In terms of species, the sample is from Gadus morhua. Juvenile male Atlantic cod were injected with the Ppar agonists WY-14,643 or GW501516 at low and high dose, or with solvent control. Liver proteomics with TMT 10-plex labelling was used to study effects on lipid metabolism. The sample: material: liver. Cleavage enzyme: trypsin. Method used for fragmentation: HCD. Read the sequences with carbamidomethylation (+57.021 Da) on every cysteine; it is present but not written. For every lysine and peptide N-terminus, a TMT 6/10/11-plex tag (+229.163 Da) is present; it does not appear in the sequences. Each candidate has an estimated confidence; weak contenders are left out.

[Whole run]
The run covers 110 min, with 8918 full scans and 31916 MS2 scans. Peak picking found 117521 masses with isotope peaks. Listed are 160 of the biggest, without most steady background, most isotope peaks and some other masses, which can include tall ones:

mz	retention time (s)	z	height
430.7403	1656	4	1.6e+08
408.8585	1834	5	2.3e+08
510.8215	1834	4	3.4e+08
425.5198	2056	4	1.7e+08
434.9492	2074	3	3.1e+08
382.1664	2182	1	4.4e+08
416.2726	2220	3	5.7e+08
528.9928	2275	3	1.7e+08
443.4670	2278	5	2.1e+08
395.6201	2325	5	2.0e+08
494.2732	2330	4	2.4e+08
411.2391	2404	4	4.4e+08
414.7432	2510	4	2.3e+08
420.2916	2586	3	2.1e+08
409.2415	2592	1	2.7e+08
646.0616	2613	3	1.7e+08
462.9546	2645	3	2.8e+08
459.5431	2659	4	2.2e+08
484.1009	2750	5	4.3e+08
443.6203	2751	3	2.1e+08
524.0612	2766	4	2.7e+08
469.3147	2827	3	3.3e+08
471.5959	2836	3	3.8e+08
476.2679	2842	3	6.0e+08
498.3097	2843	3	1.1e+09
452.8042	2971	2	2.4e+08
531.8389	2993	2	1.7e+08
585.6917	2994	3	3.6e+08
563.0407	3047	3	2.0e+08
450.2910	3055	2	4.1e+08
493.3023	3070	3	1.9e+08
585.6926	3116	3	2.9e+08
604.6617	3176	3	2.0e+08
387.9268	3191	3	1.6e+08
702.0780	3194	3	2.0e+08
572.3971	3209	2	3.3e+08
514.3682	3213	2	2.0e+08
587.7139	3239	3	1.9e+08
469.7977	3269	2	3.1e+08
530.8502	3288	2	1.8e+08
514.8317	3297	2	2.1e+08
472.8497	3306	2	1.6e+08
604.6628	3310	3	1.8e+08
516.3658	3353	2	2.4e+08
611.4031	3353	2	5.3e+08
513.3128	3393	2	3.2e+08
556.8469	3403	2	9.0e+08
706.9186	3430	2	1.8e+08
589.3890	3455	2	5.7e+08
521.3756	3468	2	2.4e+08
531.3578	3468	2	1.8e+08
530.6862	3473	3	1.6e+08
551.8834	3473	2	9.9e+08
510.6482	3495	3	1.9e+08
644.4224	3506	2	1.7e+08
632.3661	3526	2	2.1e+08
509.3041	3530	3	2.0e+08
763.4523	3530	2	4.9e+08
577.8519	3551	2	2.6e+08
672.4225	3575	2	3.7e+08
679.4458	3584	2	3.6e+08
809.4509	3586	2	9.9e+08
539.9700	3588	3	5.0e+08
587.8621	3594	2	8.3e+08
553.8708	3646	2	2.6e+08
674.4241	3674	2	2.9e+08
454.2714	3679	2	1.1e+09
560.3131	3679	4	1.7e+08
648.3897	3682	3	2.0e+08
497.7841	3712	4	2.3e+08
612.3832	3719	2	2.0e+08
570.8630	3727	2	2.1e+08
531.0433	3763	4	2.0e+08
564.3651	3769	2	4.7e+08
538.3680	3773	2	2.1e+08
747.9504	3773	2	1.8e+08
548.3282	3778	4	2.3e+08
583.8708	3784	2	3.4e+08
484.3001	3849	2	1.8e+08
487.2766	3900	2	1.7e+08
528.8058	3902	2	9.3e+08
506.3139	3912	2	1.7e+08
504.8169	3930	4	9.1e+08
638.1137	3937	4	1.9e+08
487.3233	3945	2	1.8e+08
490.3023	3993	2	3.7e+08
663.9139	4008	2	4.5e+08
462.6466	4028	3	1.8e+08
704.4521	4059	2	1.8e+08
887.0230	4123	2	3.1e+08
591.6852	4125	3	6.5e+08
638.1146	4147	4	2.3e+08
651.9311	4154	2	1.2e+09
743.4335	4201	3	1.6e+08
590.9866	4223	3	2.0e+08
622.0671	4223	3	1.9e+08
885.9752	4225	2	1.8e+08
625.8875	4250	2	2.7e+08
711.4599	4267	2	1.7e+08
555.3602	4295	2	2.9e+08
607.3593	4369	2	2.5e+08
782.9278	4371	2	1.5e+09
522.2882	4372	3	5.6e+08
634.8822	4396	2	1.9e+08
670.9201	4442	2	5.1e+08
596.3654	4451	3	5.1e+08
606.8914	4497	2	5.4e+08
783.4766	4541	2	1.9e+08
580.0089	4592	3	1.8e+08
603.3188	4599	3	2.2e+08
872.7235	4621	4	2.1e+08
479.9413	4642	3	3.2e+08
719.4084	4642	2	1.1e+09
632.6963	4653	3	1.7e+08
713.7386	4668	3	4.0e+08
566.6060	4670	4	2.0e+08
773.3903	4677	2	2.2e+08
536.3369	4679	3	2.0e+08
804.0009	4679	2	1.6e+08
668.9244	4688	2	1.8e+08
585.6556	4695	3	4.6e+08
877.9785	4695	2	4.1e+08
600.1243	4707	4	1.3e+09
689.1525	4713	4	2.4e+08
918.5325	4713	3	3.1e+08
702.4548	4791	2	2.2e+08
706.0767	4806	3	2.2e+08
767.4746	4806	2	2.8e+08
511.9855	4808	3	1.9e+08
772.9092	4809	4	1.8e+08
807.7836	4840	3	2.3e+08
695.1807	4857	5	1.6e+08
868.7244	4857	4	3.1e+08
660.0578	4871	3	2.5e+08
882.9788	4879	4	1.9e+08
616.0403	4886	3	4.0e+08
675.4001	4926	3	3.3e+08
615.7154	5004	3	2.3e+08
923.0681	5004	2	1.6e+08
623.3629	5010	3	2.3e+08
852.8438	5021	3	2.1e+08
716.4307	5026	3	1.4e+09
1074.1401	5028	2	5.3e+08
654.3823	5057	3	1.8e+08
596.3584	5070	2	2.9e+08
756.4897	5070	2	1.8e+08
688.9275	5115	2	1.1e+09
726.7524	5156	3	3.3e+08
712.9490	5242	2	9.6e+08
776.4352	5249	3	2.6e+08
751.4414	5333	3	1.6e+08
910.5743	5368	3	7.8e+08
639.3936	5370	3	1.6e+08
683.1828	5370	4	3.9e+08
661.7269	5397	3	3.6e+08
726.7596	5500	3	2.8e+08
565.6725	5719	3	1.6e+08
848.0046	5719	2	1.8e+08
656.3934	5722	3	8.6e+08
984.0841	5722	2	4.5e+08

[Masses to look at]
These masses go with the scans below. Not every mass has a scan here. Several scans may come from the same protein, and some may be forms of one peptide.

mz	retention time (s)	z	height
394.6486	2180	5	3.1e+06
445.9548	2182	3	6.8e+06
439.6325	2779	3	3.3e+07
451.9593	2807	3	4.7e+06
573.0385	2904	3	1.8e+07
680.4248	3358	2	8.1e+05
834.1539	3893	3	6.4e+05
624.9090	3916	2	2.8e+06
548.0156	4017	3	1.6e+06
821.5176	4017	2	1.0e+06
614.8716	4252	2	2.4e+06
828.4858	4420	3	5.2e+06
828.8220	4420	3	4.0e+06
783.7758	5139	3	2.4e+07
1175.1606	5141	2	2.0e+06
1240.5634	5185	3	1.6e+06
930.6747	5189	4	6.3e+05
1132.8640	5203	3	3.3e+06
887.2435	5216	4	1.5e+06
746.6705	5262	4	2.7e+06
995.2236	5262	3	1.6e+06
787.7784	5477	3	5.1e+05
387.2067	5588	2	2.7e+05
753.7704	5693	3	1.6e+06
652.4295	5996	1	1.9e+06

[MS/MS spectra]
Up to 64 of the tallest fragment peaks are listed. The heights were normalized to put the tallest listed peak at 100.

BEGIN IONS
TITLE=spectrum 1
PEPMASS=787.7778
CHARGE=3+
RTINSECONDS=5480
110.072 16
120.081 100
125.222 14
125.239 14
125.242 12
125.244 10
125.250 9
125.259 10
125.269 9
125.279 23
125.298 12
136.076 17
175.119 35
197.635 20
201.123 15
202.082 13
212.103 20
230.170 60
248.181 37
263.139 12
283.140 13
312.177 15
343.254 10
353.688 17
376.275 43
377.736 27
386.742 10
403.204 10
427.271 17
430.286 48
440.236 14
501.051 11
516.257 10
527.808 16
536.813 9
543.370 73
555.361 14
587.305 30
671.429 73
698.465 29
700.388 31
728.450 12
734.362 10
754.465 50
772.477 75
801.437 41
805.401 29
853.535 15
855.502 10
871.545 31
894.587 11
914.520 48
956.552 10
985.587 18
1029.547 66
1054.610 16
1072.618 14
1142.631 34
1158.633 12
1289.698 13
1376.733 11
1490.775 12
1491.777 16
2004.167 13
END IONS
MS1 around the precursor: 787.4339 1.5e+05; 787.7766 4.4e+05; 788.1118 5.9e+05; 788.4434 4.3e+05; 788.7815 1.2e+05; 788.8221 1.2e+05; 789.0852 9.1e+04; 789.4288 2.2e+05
Ranking:
* TVLQTVNSFIDLTLFQHR, probability 0.99
Source protein: Monocarboxylate transporter 1 (LOC115541029, A0A8C4Z032)
Annotated peaks:
- y1, 175.119
- y2, 312.177
- y3, 440.236
- y4, 587.305
- y5, 700.388
- y6, 801.437
- y7, 914.520
- y8, 1029.547
- y9, 1142.631
- y10, 1289.698
- y11, 1376.733
- y12, 1490.775
- b2, 430.286
- b3, 543.370
- b4, 671.429
- b5, 772.477
- b6, 871.545
- b7, 985.587
- b8, 1072.618
- b5-H2O, 754.465
- b6-H2O, 853.535
- b8-H2O, 1054.610
- internal-TV, 201.123
- internal-NS, 202.082
- Imm-H, 110.072
- Imm-F, 120.081
- intact tag, 230.170
- y12 13C, 1491.777

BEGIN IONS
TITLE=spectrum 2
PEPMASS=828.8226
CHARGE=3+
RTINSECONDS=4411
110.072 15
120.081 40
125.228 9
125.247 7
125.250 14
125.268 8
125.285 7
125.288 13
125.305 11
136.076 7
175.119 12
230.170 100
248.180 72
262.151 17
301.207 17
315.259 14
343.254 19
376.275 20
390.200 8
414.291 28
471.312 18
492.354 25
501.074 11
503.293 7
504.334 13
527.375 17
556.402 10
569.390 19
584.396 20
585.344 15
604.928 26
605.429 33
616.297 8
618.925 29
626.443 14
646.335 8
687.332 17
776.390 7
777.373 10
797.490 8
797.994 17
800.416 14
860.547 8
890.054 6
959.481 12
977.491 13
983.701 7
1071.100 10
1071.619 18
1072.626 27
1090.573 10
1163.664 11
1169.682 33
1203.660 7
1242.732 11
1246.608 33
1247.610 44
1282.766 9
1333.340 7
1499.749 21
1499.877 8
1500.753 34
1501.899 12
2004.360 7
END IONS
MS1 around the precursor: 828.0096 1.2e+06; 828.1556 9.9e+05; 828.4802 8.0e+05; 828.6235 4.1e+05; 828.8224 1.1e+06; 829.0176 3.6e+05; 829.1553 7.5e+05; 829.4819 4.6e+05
Ranking:
* IAIVKPGVPMEIALNSESR picked at isotope +2, probability 0.99
Source protein: Hypoxia up-regulated protein 1 (hyou1, A0A8C5FM03)
Annotated peaks:
- y1, 175.119
- y2, 262.151
- y7, 776.390
- y11, 1246.608
- y14, 1499.749
- b1, 343.254
- b2, 414.291
- b3, 527.375
- b4, 626.443
- b5, 983.701
- b5++, 492.354
- b7++, 569.390
- b8++, 618.925
- b11++, 797.490
- a1, 315.259
- intact tag, 230.170
- b11++ 13C, 797.994
- y11 13C, 1247.610
- y14 13C, 1500.753

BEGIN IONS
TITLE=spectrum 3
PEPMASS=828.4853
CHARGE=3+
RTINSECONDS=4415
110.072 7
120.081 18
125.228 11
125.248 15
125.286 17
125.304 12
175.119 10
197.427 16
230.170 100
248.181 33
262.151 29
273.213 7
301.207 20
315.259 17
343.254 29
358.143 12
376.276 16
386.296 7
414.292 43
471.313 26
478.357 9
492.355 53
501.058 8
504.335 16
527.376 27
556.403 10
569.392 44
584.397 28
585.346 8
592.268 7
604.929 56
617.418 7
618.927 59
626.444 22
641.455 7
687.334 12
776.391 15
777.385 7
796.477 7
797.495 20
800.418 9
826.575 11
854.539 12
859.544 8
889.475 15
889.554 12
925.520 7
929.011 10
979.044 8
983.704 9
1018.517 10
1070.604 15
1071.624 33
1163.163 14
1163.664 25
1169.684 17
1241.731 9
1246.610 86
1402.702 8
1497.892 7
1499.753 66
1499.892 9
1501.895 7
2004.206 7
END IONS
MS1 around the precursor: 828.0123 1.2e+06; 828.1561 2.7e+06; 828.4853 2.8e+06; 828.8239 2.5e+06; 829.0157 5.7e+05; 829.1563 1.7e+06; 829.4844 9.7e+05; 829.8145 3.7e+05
Ranking:
* IAIVKPGVPMEIALNSESR picked at isotope +1, probability 0.99
Source protein: Hypoxia up-regulated protein 1 (hyou1, A0A8C5FM03)
Annotated peaks:
- y1, 175.119
- y2, 262.151
- y5, 592.268
- y7, 776.391
- y8, 889.475
- y9, 1018.517
- y11, 1246.610
- y13, 1402.702
- y14, 1499.753
- y15++, 929.011
- y18++, 1070.604
- b1, 343.254
- b2, 414.292
- b3, 527.376
- b4, 626.444
- b5, 983.704
- b5++, 492.355
- b7++, 569.392
- b8++, 618.927
- b11++, 797.495
- b13++, 889.554
- a1, 315.259
- a2, 386.296
- p++, 1241.731
- internal-PME, 358.143
- internal-AIVK, 641.455
- intact tag, 230.170

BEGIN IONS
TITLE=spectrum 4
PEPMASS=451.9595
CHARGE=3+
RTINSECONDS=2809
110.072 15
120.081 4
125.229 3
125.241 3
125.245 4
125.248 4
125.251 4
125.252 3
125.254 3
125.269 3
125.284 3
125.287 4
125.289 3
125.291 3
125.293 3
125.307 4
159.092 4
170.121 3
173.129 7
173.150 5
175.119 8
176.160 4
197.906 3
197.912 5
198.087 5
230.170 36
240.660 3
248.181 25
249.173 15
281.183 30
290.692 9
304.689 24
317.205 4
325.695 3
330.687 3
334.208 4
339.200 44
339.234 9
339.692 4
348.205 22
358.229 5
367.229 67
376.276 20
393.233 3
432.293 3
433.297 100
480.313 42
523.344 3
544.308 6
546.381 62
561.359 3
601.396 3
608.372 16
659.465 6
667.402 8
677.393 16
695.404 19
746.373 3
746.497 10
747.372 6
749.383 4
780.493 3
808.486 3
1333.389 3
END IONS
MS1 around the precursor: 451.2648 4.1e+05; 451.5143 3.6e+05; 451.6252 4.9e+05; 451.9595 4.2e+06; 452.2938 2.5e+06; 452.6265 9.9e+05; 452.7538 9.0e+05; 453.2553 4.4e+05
Ranking:
* HLQSLLGK, probability 0.99
Source protein: Hypoxia up-regulated protein 1 (hyou1, A0A8C5FM03)
Annotated peaks:
- y1, 376.276
- y2, 433.297
- y3, 546.381
- y4, 659.465
- y5, 746.497
- b1, 367.229
- b2, 480.313
- b2++, 240.660
- b3, 608.372
- b3++, 304.689
- b4, 695.404
- b4++, 348.205
- b5, 808.486
- b4-H2O, 677.393
- b4-H2O++, 339.200
- b4-NH3++, 339.692
- a1, 339.234
- a5, 780.493
- Imm-H, 110.072
- intact tag, 230.170

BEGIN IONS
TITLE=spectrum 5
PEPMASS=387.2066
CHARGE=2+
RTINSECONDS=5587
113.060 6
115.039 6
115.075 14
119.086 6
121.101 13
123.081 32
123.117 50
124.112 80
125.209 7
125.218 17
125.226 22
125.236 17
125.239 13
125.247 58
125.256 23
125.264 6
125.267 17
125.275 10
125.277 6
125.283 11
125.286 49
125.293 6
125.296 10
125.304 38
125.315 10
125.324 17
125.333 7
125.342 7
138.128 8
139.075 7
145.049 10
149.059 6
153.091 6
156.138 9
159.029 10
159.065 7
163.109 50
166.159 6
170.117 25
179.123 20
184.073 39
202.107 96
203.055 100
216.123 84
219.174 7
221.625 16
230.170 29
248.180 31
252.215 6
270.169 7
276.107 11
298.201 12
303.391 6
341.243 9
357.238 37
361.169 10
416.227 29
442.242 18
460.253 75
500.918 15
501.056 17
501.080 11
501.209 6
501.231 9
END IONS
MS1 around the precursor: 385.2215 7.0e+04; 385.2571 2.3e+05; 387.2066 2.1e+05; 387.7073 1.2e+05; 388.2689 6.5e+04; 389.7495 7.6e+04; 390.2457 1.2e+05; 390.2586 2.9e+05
Ranking: not identified

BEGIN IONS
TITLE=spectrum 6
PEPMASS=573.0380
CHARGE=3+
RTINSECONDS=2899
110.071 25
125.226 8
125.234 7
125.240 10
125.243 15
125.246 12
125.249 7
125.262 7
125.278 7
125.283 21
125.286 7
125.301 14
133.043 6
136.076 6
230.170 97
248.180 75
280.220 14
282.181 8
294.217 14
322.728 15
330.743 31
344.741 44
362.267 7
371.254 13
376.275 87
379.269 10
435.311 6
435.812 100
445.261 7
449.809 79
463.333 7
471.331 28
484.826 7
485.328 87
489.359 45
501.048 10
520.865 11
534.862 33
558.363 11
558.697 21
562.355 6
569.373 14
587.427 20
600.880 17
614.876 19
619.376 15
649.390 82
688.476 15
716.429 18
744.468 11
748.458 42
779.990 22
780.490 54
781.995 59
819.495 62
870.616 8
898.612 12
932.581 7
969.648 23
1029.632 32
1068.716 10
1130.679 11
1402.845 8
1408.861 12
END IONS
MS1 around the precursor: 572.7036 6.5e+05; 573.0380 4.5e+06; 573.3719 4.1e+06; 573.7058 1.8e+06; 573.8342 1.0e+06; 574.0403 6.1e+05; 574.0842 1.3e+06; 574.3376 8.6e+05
Ranking:
* KTPIAVCLK, probability 0.99
Source protein: Hypoxia up-regulated protein 1 (hyou1, A0A8C5FM03)
Annotated peaks:
- y1, 376.275
- y2, 489.359
- y3, 649.390
- y4, 748.458
- y5, 819.495
- y6, 932.581
- y7, 1029.632
- y8, 1130.679
- b1, 587.427
- b1++, 294.217
- b2, 688.476
- b2++, 344.741
- b4, 898.612
- b4++, 449.809
- b5, 969.648
- b5++, 485.328
- b6, 1068.716
- b6++, 534.862
- b7++, 614.876
- a4, 870.616
- internal-PIA, 282.181
- Imm-C(cam), 133.043
- intact tag, 230.170

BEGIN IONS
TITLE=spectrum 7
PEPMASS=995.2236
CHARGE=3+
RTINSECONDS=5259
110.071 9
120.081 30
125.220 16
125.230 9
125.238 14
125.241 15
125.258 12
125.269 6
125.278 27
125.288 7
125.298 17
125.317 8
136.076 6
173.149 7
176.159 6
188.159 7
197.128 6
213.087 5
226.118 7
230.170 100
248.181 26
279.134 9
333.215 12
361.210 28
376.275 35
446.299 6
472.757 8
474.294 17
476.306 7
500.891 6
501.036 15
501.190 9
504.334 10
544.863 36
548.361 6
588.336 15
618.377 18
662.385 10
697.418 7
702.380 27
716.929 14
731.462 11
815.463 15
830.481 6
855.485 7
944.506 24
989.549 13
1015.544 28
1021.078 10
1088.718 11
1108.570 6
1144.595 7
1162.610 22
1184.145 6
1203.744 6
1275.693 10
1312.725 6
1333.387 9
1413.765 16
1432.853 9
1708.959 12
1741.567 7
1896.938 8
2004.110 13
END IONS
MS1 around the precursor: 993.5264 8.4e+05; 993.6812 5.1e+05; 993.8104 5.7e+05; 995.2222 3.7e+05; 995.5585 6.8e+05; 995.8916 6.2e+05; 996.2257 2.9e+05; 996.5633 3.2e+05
Ranking:
* MLNNLEAFIFETQDKLNQK, probability 0.99
Source protein: Hypoxia up-regulated protein 1 (hyou1, A0A8C5FM03)
Annotated peaks:
- y1, 376.275
- y2, 504.334
- y3, 618.377
- y4, 731.462
- y5, 1088.718
- y5++, 544.863
- y6, 1203.744
- y8, 1432.853
- y8++, 716.929
- y10, 1708.959
- b1, 361.210
- b2, 474.294
- b3, 588.336
- b4, 702.380
- b5, 815.463
- b6, 944.506
- b7, 1015.544
- b8, 1162.610
- b9, 1275.693
- b8-H2O, 1144.595
- a1, 333.215
- a2, 446.299
- p-NH3+++, 989.549
- Imm-F, 120.081
- intact tag, 230.170

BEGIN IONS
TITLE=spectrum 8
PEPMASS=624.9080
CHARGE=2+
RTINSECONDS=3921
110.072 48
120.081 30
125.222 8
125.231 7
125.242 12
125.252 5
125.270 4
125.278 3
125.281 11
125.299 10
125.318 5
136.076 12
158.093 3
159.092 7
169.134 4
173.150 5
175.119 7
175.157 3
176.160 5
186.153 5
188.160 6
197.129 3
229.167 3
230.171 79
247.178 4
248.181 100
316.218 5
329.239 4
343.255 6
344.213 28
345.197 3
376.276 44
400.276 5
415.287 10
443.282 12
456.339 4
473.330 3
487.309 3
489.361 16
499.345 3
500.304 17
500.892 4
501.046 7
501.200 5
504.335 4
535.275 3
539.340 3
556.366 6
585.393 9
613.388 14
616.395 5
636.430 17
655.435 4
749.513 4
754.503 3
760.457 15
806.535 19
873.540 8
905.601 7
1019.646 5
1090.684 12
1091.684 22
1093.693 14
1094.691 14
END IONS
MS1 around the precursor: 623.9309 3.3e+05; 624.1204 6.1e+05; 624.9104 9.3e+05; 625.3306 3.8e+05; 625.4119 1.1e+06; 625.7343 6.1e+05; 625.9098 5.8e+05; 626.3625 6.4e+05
Ranking:
* NVGIFLK, probability 0.99
Source protein: FACT complex subunit (supt16h, A0A8C5F4T2)
Annotated peaks:
- y1, 376.276
- y2, 489.361
- y3, 636.430
- y4, 749.513
- y5, 806.535
- y6, 905.601
- b1, 344.213
- b2, 443.282
- b3, 500.304
- b4, 613.388
- b5, 760.457
- b6, 873.540
- a1, 316.218
- a2, 415.287
- a4, 585.393
- p-NH3++, 616.395
- Imm-F, 120.081
- intact tag, 230.171

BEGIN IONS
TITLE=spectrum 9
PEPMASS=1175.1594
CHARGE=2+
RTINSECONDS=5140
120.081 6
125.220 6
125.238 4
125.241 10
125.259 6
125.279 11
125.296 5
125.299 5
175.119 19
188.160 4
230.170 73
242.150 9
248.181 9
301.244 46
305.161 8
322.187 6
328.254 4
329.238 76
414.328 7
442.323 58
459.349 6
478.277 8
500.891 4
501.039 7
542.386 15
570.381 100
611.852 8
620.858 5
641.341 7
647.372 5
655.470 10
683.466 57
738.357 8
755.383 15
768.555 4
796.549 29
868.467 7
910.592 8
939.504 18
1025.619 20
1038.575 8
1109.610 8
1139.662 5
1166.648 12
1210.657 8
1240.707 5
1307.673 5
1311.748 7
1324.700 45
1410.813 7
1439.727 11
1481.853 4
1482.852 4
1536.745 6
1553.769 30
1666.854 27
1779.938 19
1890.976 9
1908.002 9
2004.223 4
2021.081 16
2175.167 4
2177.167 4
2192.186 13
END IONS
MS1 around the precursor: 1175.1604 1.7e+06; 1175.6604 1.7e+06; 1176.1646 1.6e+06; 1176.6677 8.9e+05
Ranking:
* VLQLINDNTAVAINYGVFR, probability 0.99
Source protein: Hypoxia up-regulated protein 1 (hyou1, A0A8C5FM03)
Annotated peaks:
- y1, 175.119
- y2, 322.187
- y4, 478.277
- y5, 641.341
- y6, 755.383
- y7, 868.467
- y8, 939.504
- y9, 1038.575
- y10, 1109.610
- y11, 1210.657
- y12, 1324.700
- y13, 1439.727
- y14, 1553.769
- y15, 1666.854
- y16, 1779.938
- y17, 1908.002
- y18, 2021.081
- b1, 329.238
- b2, 442.323
- b3, 570.381
- b4, 683.466
- b5, 796.549
- b6, 910.592
- b7, 1025.619
- b8, 1139.662
- b9, 1240.707
- b10, 1311.748
- b11, 1410.813
- b12, 1481.853
- y2-NH3, 305.161
- y6-NH3, 738.357
- y12-NH3, 1307.673
- y14-NH3, 1536.745
- y17-NH3, 1890.976
- a1, 301.244
- a2, 414.328
- a3, 542.386
- a4, 655.470
- a5, 768.555
- p-NH3++, 1166.648
- internal-LQ, 242.150
- Imm-F, 120.081
- intact tag, 230.170
- b12 13C, 1482.852

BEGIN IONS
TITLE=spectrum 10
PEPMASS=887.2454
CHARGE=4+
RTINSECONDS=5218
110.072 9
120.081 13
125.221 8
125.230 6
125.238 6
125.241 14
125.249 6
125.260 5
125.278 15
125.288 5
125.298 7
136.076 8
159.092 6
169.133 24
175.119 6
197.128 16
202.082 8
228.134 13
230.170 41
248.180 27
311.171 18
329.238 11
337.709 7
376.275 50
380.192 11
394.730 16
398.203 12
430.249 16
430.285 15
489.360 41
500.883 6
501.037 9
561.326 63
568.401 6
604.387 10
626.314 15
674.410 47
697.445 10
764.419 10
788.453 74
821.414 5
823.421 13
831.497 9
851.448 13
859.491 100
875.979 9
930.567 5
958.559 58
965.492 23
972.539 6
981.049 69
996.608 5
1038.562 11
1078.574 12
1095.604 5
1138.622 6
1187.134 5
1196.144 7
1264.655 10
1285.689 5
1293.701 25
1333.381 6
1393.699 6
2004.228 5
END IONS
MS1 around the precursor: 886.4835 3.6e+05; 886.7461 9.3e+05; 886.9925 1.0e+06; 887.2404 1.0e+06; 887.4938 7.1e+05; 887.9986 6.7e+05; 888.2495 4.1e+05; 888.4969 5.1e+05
Ranking:
* VTMINAVPVNSLDPIKEWLNSCDIK picked at isotope +2, probability 0.98
Source protein: FACT complex subunit (supt16h, A0A8C5F4T2)
Annotated peaks:
- y1, 376.275
- y2, 489.360
- y3, 604.387
- y4, 764.419
- y5, 851.448
- y6, 965.492
- y7, 1078.574
- y8, 1264.655
- y9, 1393.699
- y10++, 875.979
- y12++, 981.049
- y13++, 1038.562
- y15++, 1138.622
- y18++, 1293.701
- b1, 329.238
- b2, 430.285
- b3, 561.326
- b4, 674.410
- b5, 788.453
- b6, 859.491
- b7, 958.559
- y12-NH3++, 972.539
- y16-NH3++, 1187.134
- a6, 831.497
- a7, 930.567
- internal-VP-CO, 169.133
- internal-VP, 197.128
- internal-NS, 202.082
- internal-IN, 228.134
- internal-PVN, 311.171
- internal-PVNS, 398.203
- internal-PIK, 568.401
- internal-PVNSLD, 626.314
- internal-PIKE, 697.445
- internal-PIKEWL, 996.608
- Imm-W, 159.092
- intact tag, 230.170

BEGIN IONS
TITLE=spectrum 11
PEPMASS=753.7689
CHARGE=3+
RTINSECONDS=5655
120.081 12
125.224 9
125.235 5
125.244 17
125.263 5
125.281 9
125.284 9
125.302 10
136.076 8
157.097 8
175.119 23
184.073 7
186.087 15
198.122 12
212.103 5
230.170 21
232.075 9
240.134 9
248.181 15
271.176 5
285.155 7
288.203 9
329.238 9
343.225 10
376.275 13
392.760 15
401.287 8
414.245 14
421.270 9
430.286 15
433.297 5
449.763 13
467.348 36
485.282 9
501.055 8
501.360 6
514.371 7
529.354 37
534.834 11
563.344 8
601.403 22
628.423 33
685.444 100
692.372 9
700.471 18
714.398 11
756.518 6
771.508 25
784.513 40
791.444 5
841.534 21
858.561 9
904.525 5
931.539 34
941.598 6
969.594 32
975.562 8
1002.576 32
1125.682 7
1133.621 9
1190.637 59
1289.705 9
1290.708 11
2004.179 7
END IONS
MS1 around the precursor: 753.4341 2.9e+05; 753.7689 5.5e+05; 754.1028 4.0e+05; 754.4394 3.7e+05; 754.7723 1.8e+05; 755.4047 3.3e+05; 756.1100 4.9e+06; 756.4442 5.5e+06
Ranking:
* VTVVGVGQVGMACAVSILLR picked at isotope +1, probability 0.90
Source protein: L-lactate dehydrogenase (ldhbb, A0A8C5BD73)
Annotated peaks:
- y1, 175.119
- y2, 288.203
- y3, 401.287
- y4, 514.371
- y5, 601.403
- y6, 700.471
- y7, 771.508
- y8, 931.539
- y9, 1002.576
- y10, 1133.621
- y11, 1190.637
- y12, 1289.705
- b1, 329.238
- b2, 430.286
- b3, 529.354
- b4, 628.423
- b5, 685.444
- b6, 784.513
- b7, 841.534
- b8, 969.594
- b10, 1125.682
- y2-NH3, 271.176
- a3, 501.360
- a6, 756.518
- a8, 941.598
- internal-VG, 157.097
- internal-GQ, 186.087
- internal-AC, 232.075
- internal-VGQ, 285.155
- intact tag, 230.170
- y12 13C, 1290.708

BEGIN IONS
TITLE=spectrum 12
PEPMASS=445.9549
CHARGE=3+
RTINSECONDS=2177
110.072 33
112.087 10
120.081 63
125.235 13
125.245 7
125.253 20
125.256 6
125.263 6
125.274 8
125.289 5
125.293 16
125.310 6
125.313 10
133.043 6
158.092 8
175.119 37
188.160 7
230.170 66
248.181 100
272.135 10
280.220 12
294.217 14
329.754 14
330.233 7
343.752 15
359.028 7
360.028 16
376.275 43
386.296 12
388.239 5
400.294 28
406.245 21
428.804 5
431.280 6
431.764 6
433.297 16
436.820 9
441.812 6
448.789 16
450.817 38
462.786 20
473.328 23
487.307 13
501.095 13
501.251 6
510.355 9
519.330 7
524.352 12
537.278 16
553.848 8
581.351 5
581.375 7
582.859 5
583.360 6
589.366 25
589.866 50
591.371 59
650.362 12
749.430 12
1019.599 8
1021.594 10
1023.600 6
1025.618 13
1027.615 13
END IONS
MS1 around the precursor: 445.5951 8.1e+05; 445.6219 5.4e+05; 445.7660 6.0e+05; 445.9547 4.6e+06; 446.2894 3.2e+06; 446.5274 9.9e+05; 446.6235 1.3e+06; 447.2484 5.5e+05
Ranking:
* KVITFNR, probability 0.99
Source protein: Hypoxia up-regulated protein 1 (hyou1, A0A8C5FM03)
Annotated peaks:
- y1, 175.119
- y4, 537.278
- y5, 650.362
- y6, 749.430
- b1++, 294.217
- b2++, 343.752
- b3++, 400.294
- b4++, 450.817
- b5++, 524.352
- b6++, 581.375
- y1-NH3, 158.092
- y2-NH3, 272.135
- b4-H2O++, 441.812
- Imm-R-NH3, 112.087
- Imm-F, 120.081
- intact tag, 230.170

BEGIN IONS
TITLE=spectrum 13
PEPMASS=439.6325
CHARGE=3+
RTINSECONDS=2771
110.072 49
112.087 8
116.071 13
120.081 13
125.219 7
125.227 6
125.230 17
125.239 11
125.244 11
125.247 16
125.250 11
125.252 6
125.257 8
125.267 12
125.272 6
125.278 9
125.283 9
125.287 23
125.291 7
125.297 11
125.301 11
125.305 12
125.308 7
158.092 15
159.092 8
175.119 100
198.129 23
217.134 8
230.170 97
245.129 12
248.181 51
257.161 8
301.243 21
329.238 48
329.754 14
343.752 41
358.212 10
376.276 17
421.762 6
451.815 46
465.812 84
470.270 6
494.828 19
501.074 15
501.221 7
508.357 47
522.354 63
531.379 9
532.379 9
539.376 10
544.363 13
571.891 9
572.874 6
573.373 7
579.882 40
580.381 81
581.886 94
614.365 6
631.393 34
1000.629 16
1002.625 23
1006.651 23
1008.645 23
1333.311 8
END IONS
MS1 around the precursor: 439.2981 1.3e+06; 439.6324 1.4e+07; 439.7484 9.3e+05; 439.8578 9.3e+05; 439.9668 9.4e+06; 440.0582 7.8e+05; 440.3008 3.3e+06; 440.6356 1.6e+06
Ranking:
* VKPFLVR, probability 0.98
Source protein: Hypoxia up-regulated protein 1 (hyou1, A0A8C5FM03)
Annotated peaks:
- y1, 175.119
- y5, 631.393
- y6++, 494.828
- b1, 329.238
- b2++, 343.752
- b4++, 465.812
- b5++, 522.354
- b6++, 571.891
- y1-NH3, 158.092
- y2-NH3, 257.161
- y5-NH3, 614.365
- a1, 301.243
- internal-PFL, 358.212
- Imm-R-NH3, 112.087
- Imm-F, 120.081
- intact tag, 230.170

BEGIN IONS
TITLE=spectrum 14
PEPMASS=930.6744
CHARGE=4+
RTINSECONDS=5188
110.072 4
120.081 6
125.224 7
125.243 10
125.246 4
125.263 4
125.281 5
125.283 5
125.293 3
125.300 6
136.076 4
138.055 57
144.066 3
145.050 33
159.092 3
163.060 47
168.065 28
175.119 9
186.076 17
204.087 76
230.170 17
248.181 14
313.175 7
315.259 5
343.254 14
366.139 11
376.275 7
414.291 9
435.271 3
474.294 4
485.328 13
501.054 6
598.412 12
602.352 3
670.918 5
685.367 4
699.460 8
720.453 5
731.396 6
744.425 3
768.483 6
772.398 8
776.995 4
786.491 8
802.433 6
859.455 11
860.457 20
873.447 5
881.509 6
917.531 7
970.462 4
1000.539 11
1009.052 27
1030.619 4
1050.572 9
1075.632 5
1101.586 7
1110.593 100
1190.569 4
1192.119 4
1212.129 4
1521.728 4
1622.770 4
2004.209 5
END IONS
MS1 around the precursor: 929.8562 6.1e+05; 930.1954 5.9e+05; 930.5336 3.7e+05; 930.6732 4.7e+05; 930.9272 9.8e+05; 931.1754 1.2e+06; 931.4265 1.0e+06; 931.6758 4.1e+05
Ranking:
* LAALTSMLN(HexNAc2Hex8)TSSYFLR, probability 0.90
Source protein: Hypoxia up-regulated protein 1 (hyou1, A0A8C5FM03)
Annotated peaks:
- y1, 175.119
- y3, 435.271
- y5, 685.367
- y6, 772.398
- y7, 873.447
- b1, 343.254
- b2, 414.291
- b3, 485.328
- b4, 598.412
- b5, 699.460
- b6, 786.491
- b7, 917.531
- b8, 1030.619
- y8-NH3, 970.462
- b6-H2O, 768.483
- a1, 315.259
- HexNAc fragment oxonium, 138.055
- HexNAc fragment oxonium, 144.066
- HexNAc-2H2O oxonium, 168.065
- HexNAc-H2O oxonium, 186.076
- HexNAc oxonium, 204.087
- HexHexNAc oxonium, 366.139
- Y0++, 1009.052
- Y1++, 1110.593
- Y2++, 1212.129
- Imm-F, 120.081
- Imm-Y, 136.076
- intact tag, 230.170

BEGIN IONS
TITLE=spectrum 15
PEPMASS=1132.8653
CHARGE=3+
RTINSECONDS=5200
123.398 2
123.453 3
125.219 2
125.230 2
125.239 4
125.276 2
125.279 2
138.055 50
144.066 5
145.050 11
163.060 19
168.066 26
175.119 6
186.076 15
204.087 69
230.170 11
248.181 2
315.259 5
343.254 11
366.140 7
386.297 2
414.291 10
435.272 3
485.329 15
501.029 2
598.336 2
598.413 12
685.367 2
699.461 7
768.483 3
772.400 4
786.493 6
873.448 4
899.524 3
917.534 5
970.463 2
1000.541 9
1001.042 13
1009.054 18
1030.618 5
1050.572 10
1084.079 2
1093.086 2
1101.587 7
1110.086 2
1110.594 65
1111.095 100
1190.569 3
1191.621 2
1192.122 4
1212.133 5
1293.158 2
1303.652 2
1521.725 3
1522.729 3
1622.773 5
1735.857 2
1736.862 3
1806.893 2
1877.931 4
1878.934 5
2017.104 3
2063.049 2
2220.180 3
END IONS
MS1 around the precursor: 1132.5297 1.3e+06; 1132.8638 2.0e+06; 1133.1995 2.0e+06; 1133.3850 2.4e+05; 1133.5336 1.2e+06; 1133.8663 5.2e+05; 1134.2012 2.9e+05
Ranking:
* LAALTSMLN(HexNAc2Hex6)TSSYFLR picked at isotope +1, probability 0.90
Source protein: Hypoxia up-regulated protein 1 (hyou1, A0A8C5FM03)
Annotated peaks:
- y1, 175.119
- y3, 435.272
- y4, 598.336
- y5, 685.367
- y6, 772.400
- y7, 873.448
- b1, 343.254
- b2, 414.291
- b3, 485.329
- b4, 598.413
- b5, 699.461
- b6, 786.493
- b7, 917.534
- b8, 1030.618
- y8-NH3, 970.463
- b6-H2O, 768.483
- b7-H2O, 899.524
- a1, 315.259
- a2, 386.297
- HexNAc fragment oxonium, 138.055
- HexNAc fragment oxonium, 144.066
- HexNAc-2H2O oxonium, 168.066
- HexNAc-H2O oxonium, 186.076
- HexNAc oxonium, 204.087
- HexHexNAc oxonium, 366.140
- Y0++, 1009.054
- Y1++, 1110.594
- Y2++, 1212.133
- Y3++, 1293.158
- Y0, 2017.104
- Y1, 2220.180
- intact tag, 230.170
- Y1++ 13C, 1111.095

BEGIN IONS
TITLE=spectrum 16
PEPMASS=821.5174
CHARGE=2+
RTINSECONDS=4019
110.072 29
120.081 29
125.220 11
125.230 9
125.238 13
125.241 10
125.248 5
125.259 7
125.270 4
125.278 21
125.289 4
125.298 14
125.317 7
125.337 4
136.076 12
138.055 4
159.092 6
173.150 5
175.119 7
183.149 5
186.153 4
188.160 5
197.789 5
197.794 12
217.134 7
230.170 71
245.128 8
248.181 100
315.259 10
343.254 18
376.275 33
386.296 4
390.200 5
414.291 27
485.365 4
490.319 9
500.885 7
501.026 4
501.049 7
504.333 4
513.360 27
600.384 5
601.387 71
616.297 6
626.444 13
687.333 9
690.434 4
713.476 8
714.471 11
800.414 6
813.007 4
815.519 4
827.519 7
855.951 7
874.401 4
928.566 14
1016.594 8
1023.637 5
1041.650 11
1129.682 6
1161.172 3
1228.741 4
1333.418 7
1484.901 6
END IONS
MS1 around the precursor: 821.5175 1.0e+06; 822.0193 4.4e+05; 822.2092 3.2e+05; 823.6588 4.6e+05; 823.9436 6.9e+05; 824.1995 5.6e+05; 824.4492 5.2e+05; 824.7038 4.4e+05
Ranking:
* LAVLSNTLPQK, probability 0.99
Source protein: Ragulator complex protein LAMTOR1 (LAMTOR1, A0A8C4ZR10)
Annotated peaks:
- y1, 376.275
- y2, 504.333
- y3, 601.387
- y4, 714.471
- y5, 815.519
- y7, 1016.594
- y8, 1129.682
- y9, 1228.741
- b1, 343.254
- b2, 414.291
- b3, 513.360
- b4, 626.444
- b5, 713.476
- b6, 827.519
- b7, 928.566
- b8, 1041.650
- b8-H2O, 1023.637
- a1, 315.259
- a2, 386.296
- a3, 485.365
- p-NH3++, 813.007
- intact tag, 230.170

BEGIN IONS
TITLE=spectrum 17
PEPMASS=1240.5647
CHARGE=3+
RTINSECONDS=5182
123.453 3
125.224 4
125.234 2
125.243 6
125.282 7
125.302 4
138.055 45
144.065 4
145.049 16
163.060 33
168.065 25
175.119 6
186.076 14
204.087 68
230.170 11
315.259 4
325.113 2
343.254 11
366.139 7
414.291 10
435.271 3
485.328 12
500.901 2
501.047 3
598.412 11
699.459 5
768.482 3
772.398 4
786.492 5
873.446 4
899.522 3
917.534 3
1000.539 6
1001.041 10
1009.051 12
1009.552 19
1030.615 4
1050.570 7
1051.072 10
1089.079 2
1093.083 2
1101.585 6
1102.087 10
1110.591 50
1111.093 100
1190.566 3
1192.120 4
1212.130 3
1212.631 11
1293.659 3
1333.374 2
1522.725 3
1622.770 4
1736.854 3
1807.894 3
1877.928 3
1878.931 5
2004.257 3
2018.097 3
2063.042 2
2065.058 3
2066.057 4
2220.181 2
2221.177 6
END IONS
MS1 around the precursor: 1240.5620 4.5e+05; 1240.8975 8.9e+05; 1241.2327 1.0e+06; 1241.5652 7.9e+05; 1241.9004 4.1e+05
Ranking:
* LAALTSMLN(HexNAc2Hex8)TSSYFLR, probability 0.90
Source protein: Hypoxia up-regulated protein 1 (hyou1, A0A8C5FM03)
Annotated peaks:
- y1, 175.119
- y3, 435.271
- y6, 772.398
- y7, 873.446
- b1, 343.254
- b2, 414.291
- b3, 485.328
- b4, 598.412
- b5, 699.459
- b6, 786.492
- b7, 917.534
- b8, 1030.615
- b6-H2O, 768.482
- b7-H2O, 899.522
- a1, 315.259
- HexNAc fragment oxonium, 138.055
- HexNAc fragment oxonium, 144.065
- HexNAc-2H2O oxonium, 168.065
- HexNAc-H2O oxonium, 186.076
- HexNAc oxonium, 204.087
- HexHexNAc oxonium, 366.139
- Y0++, 1009.051
- Y1++, 1110.591
- Y2++, 1212.130
- Y1, 2220.181
- intact tag, 230.170
- Y0++ 13C, 1009.552
- Y1++ 13C, 1111.093
- Y1 13C, 2221.177

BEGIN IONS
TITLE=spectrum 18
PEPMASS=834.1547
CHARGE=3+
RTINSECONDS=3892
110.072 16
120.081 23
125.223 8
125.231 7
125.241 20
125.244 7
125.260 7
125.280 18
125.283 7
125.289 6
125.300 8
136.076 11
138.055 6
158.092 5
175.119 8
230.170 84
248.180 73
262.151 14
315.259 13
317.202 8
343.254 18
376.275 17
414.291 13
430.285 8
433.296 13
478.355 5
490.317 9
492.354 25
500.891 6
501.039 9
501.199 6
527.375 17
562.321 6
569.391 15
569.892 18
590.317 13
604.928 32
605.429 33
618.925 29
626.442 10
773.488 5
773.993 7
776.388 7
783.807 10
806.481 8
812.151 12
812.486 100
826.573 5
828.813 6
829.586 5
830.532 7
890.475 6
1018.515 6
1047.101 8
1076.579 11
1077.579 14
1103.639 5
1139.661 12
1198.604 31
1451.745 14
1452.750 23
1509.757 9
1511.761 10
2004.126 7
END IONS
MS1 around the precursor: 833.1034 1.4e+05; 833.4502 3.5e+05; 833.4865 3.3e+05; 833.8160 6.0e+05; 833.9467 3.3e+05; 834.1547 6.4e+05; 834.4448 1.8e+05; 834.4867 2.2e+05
Ranking:
* IAIVKPGVPM(ox)EIALNSESR picked at isotope +2, probability 0.98
Source protein: Hypoxia up-regulated protein 1 (hyou1, A0A8C5FM03)
Annotated peaks:
- y1, 175.119
- y2, 262.151
- y7, 776.388
- y9, 1018.515
- b1, 343.254
- b2, 414.291
- b3, 527.375
- b4, 626.442
- b5++, 492.354
- b7++, 569.391
- b8++, 618.925
- y1-NH3, 158.092
- y11-CH4SO, 1198.604
- y14-CH4SO, 1451.745
- a1, 315.259
- p-CH4SO+++, 812.151
- intact tag, 230.170
- b7++ 13C, 569.892
- p-CH4SO+++ 13C, 812.486
- y14-CH4SO 13C, 1452.750

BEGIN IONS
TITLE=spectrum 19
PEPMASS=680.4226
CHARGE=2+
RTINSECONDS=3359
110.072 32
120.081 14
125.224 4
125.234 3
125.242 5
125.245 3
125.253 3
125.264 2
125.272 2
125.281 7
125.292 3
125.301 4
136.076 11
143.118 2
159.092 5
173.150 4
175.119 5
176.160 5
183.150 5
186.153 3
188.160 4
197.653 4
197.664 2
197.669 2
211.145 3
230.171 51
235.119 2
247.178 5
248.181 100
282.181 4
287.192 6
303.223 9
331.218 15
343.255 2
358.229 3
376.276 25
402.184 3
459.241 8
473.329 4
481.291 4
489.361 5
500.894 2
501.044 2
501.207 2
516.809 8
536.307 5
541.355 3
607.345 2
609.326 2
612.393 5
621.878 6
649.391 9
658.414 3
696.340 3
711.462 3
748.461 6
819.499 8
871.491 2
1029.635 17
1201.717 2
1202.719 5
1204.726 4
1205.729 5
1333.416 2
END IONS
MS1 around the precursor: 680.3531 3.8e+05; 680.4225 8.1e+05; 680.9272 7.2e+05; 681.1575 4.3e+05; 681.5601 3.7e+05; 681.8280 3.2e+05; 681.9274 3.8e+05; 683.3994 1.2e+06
Relative to scan 6, the neutral mass is about 357.26 Da lighter. Recurring here: scan 6's y1, y2, y3, y4, y5 and y7. Shifted by that mass: scan 6's b2 to 331.218 (b1 here), b4 to 541.355 (b3 here), b5 to 612.393 (b4 here), b6 to 711.462 (b5 here).
Ranking:
* TPIAVCLK, probability 0.99
Source protein: Hypoxia up-regulated protein 1 (hyou1, A0A8C5FM03)
Annotated peaks:
- y1, 376.276
- y2, 489.361
- y3, 649.391
- y4, 748.461
- y5, 819.499
- y7, 1029.635
- b1, 331.218
- b3, 541.355
- b4, 612.393
- b5, 711.462
- b6, 871.491
- a1, 303.223
- internal-PIA, 282.181
- intact tag, 230.171

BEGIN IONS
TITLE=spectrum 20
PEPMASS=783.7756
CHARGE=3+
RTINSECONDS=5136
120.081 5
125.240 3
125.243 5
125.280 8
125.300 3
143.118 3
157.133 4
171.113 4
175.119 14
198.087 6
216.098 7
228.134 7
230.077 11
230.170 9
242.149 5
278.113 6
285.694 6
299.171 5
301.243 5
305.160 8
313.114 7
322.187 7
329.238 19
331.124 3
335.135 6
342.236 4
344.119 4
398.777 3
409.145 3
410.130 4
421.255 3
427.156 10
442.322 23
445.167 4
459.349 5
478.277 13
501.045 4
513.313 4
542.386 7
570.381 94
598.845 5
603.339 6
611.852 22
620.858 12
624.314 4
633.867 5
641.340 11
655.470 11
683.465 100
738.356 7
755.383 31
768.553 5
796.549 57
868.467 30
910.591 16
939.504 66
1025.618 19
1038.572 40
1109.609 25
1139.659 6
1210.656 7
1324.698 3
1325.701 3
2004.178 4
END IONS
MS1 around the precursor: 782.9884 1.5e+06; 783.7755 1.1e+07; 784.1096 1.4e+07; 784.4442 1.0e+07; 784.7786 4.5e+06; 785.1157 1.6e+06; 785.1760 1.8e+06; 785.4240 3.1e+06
The same neutral mass as scan 9, in a different charge state and at about the same time. Shared peaks include scan 9's y5, y6, y7, y8, y9, y10, y11 and y12.
Ranking:
* VLQLINDNTAVAINYGVFR, probability 0.99
Source protein: Hypoxia up-regulated protein 1 (hyou1, A0A8C5FM03)
Annotated peaks:
- y1, 175.119
- y2, 322.187
- y3, 421.255
- y4, 478.277
- y5, 641.340
- y6, 755.383
- y7, 868.467
- y8, 939.504
- y9, 1038.572
- y10, 1109.609
- y11, 1210.656
- y12, 1324.698
- b1, 329.238
- b2, 442.322
- b3, 570.381
- b4, 683.465
- b5, 796.549
- b6, 910.591
- b7, 1025.618
- b8, 1139.659
- y2-NH3, 305.160
- y5-NH3, 624.314
- y6-NH3, 738.356
- a1, 301.243
- a3, 542.386
- a4, 655.470
- a5, 768.553
- internal-AV-CO, 143.118
- internal-AV, 171.113
- internal-NT-H2O, 198.087
- internal-NT, 216.098
- internal-IN, 228.134
- internal-ND, 230.077
- internal-LQ, 242.149
- internal-NY, 278.113
- internal-AIN, 299.171
- internal-DNT-H2O, 313.114
- internal-DNT, 331.124
- internal-NYG, 335.135
- internal-NDN, 344.119
- internal-NDNT, 445.167
- Imm-F, 120.081
- intact tag, 230.170
- y12 13C, 1325.701

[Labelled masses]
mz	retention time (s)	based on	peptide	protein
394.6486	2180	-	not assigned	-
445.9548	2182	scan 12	KVITFNR	hyou1
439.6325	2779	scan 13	VKPFLVR	hyou1
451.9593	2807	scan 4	HLQSLLGK	hyou1
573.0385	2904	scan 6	KTPIAVCLK	hyou1
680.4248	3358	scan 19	TPIAVCLK	hyou1
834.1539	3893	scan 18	IAIVKPGVPM(ox)EIALNSESR picked at isotope +2	hyou1
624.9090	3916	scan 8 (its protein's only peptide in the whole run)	NVGIFLK	supt16h (rests on one peptide)
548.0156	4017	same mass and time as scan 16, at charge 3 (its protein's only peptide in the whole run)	LAVLSNTLPQK	LAMTOR1 (rests on one peptide)
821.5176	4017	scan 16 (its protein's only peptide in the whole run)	LAVLSNTLPQK	LAMTOR1 (rests on one peptide)
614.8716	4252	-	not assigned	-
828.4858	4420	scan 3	IAIVKPGVPMEIALNSESR picked at isotope +1	hyou1
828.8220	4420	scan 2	IAIVKPGVPMEIALNSESR picked at isotope +2	hyou1
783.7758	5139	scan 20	VLQLINDNTAVAINYGVFR	hyou1
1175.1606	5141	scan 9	VLQLINDNTAVAINYGVFR	hyou1
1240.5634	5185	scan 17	LAALTSMLN(HexNAc2Hex8)TSSYFLR	hyou1
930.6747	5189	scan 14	LAALTSMLN(HexNAc2Hex8)TSSYFLR	hyou1
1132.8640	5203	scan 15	LAALTSMLN(HexNAc2Hex6)TSSYFLR picked at isotope +1	hyou1
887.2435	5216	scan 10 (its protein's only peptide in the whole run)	VTMINAVPVNSLDPIKEWLNSCDIK picked at isotope +2	supt16h (rests on one peptide)
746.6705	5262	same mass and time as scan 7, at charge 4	MLNNLEAFIFETQDKLNQK	hyou1
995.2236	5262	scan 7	MLNNLEAFIFETQDKLNQK	hyou1
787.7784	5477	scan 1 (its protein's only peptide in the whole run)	TVLQTVNSFIDLTLFQHR	Monocarboxylate transporter 1 (A0A8C4Z032) (rests on one peptide)
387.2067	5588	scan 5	not assigned	-
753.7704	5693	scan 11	VTVVGVGQVGMACAVSILLR picked at isotope +1	ldhbb
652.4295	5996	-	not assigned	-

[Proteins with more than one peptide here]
- Scans 2, 3, 4, 6, 7, 9, 12, 13, 14, 15, 17, 18, 19 and 20: 9 peptides of Hypoxia up-regulated protein 1 (hyou1, A0A8C5FM03). These scans cover residues 39-57, 59-67, 91-98, 191-209, 422-428, 469-475, 741-759 and 824-839 of its 1013 residues.
- Scans 8 and 10: 2 peptides of FACT complex subunit (supt16h, A0A8C5F4T2). These scans cover residues 427-433 and 869-893 of its 1033 residues.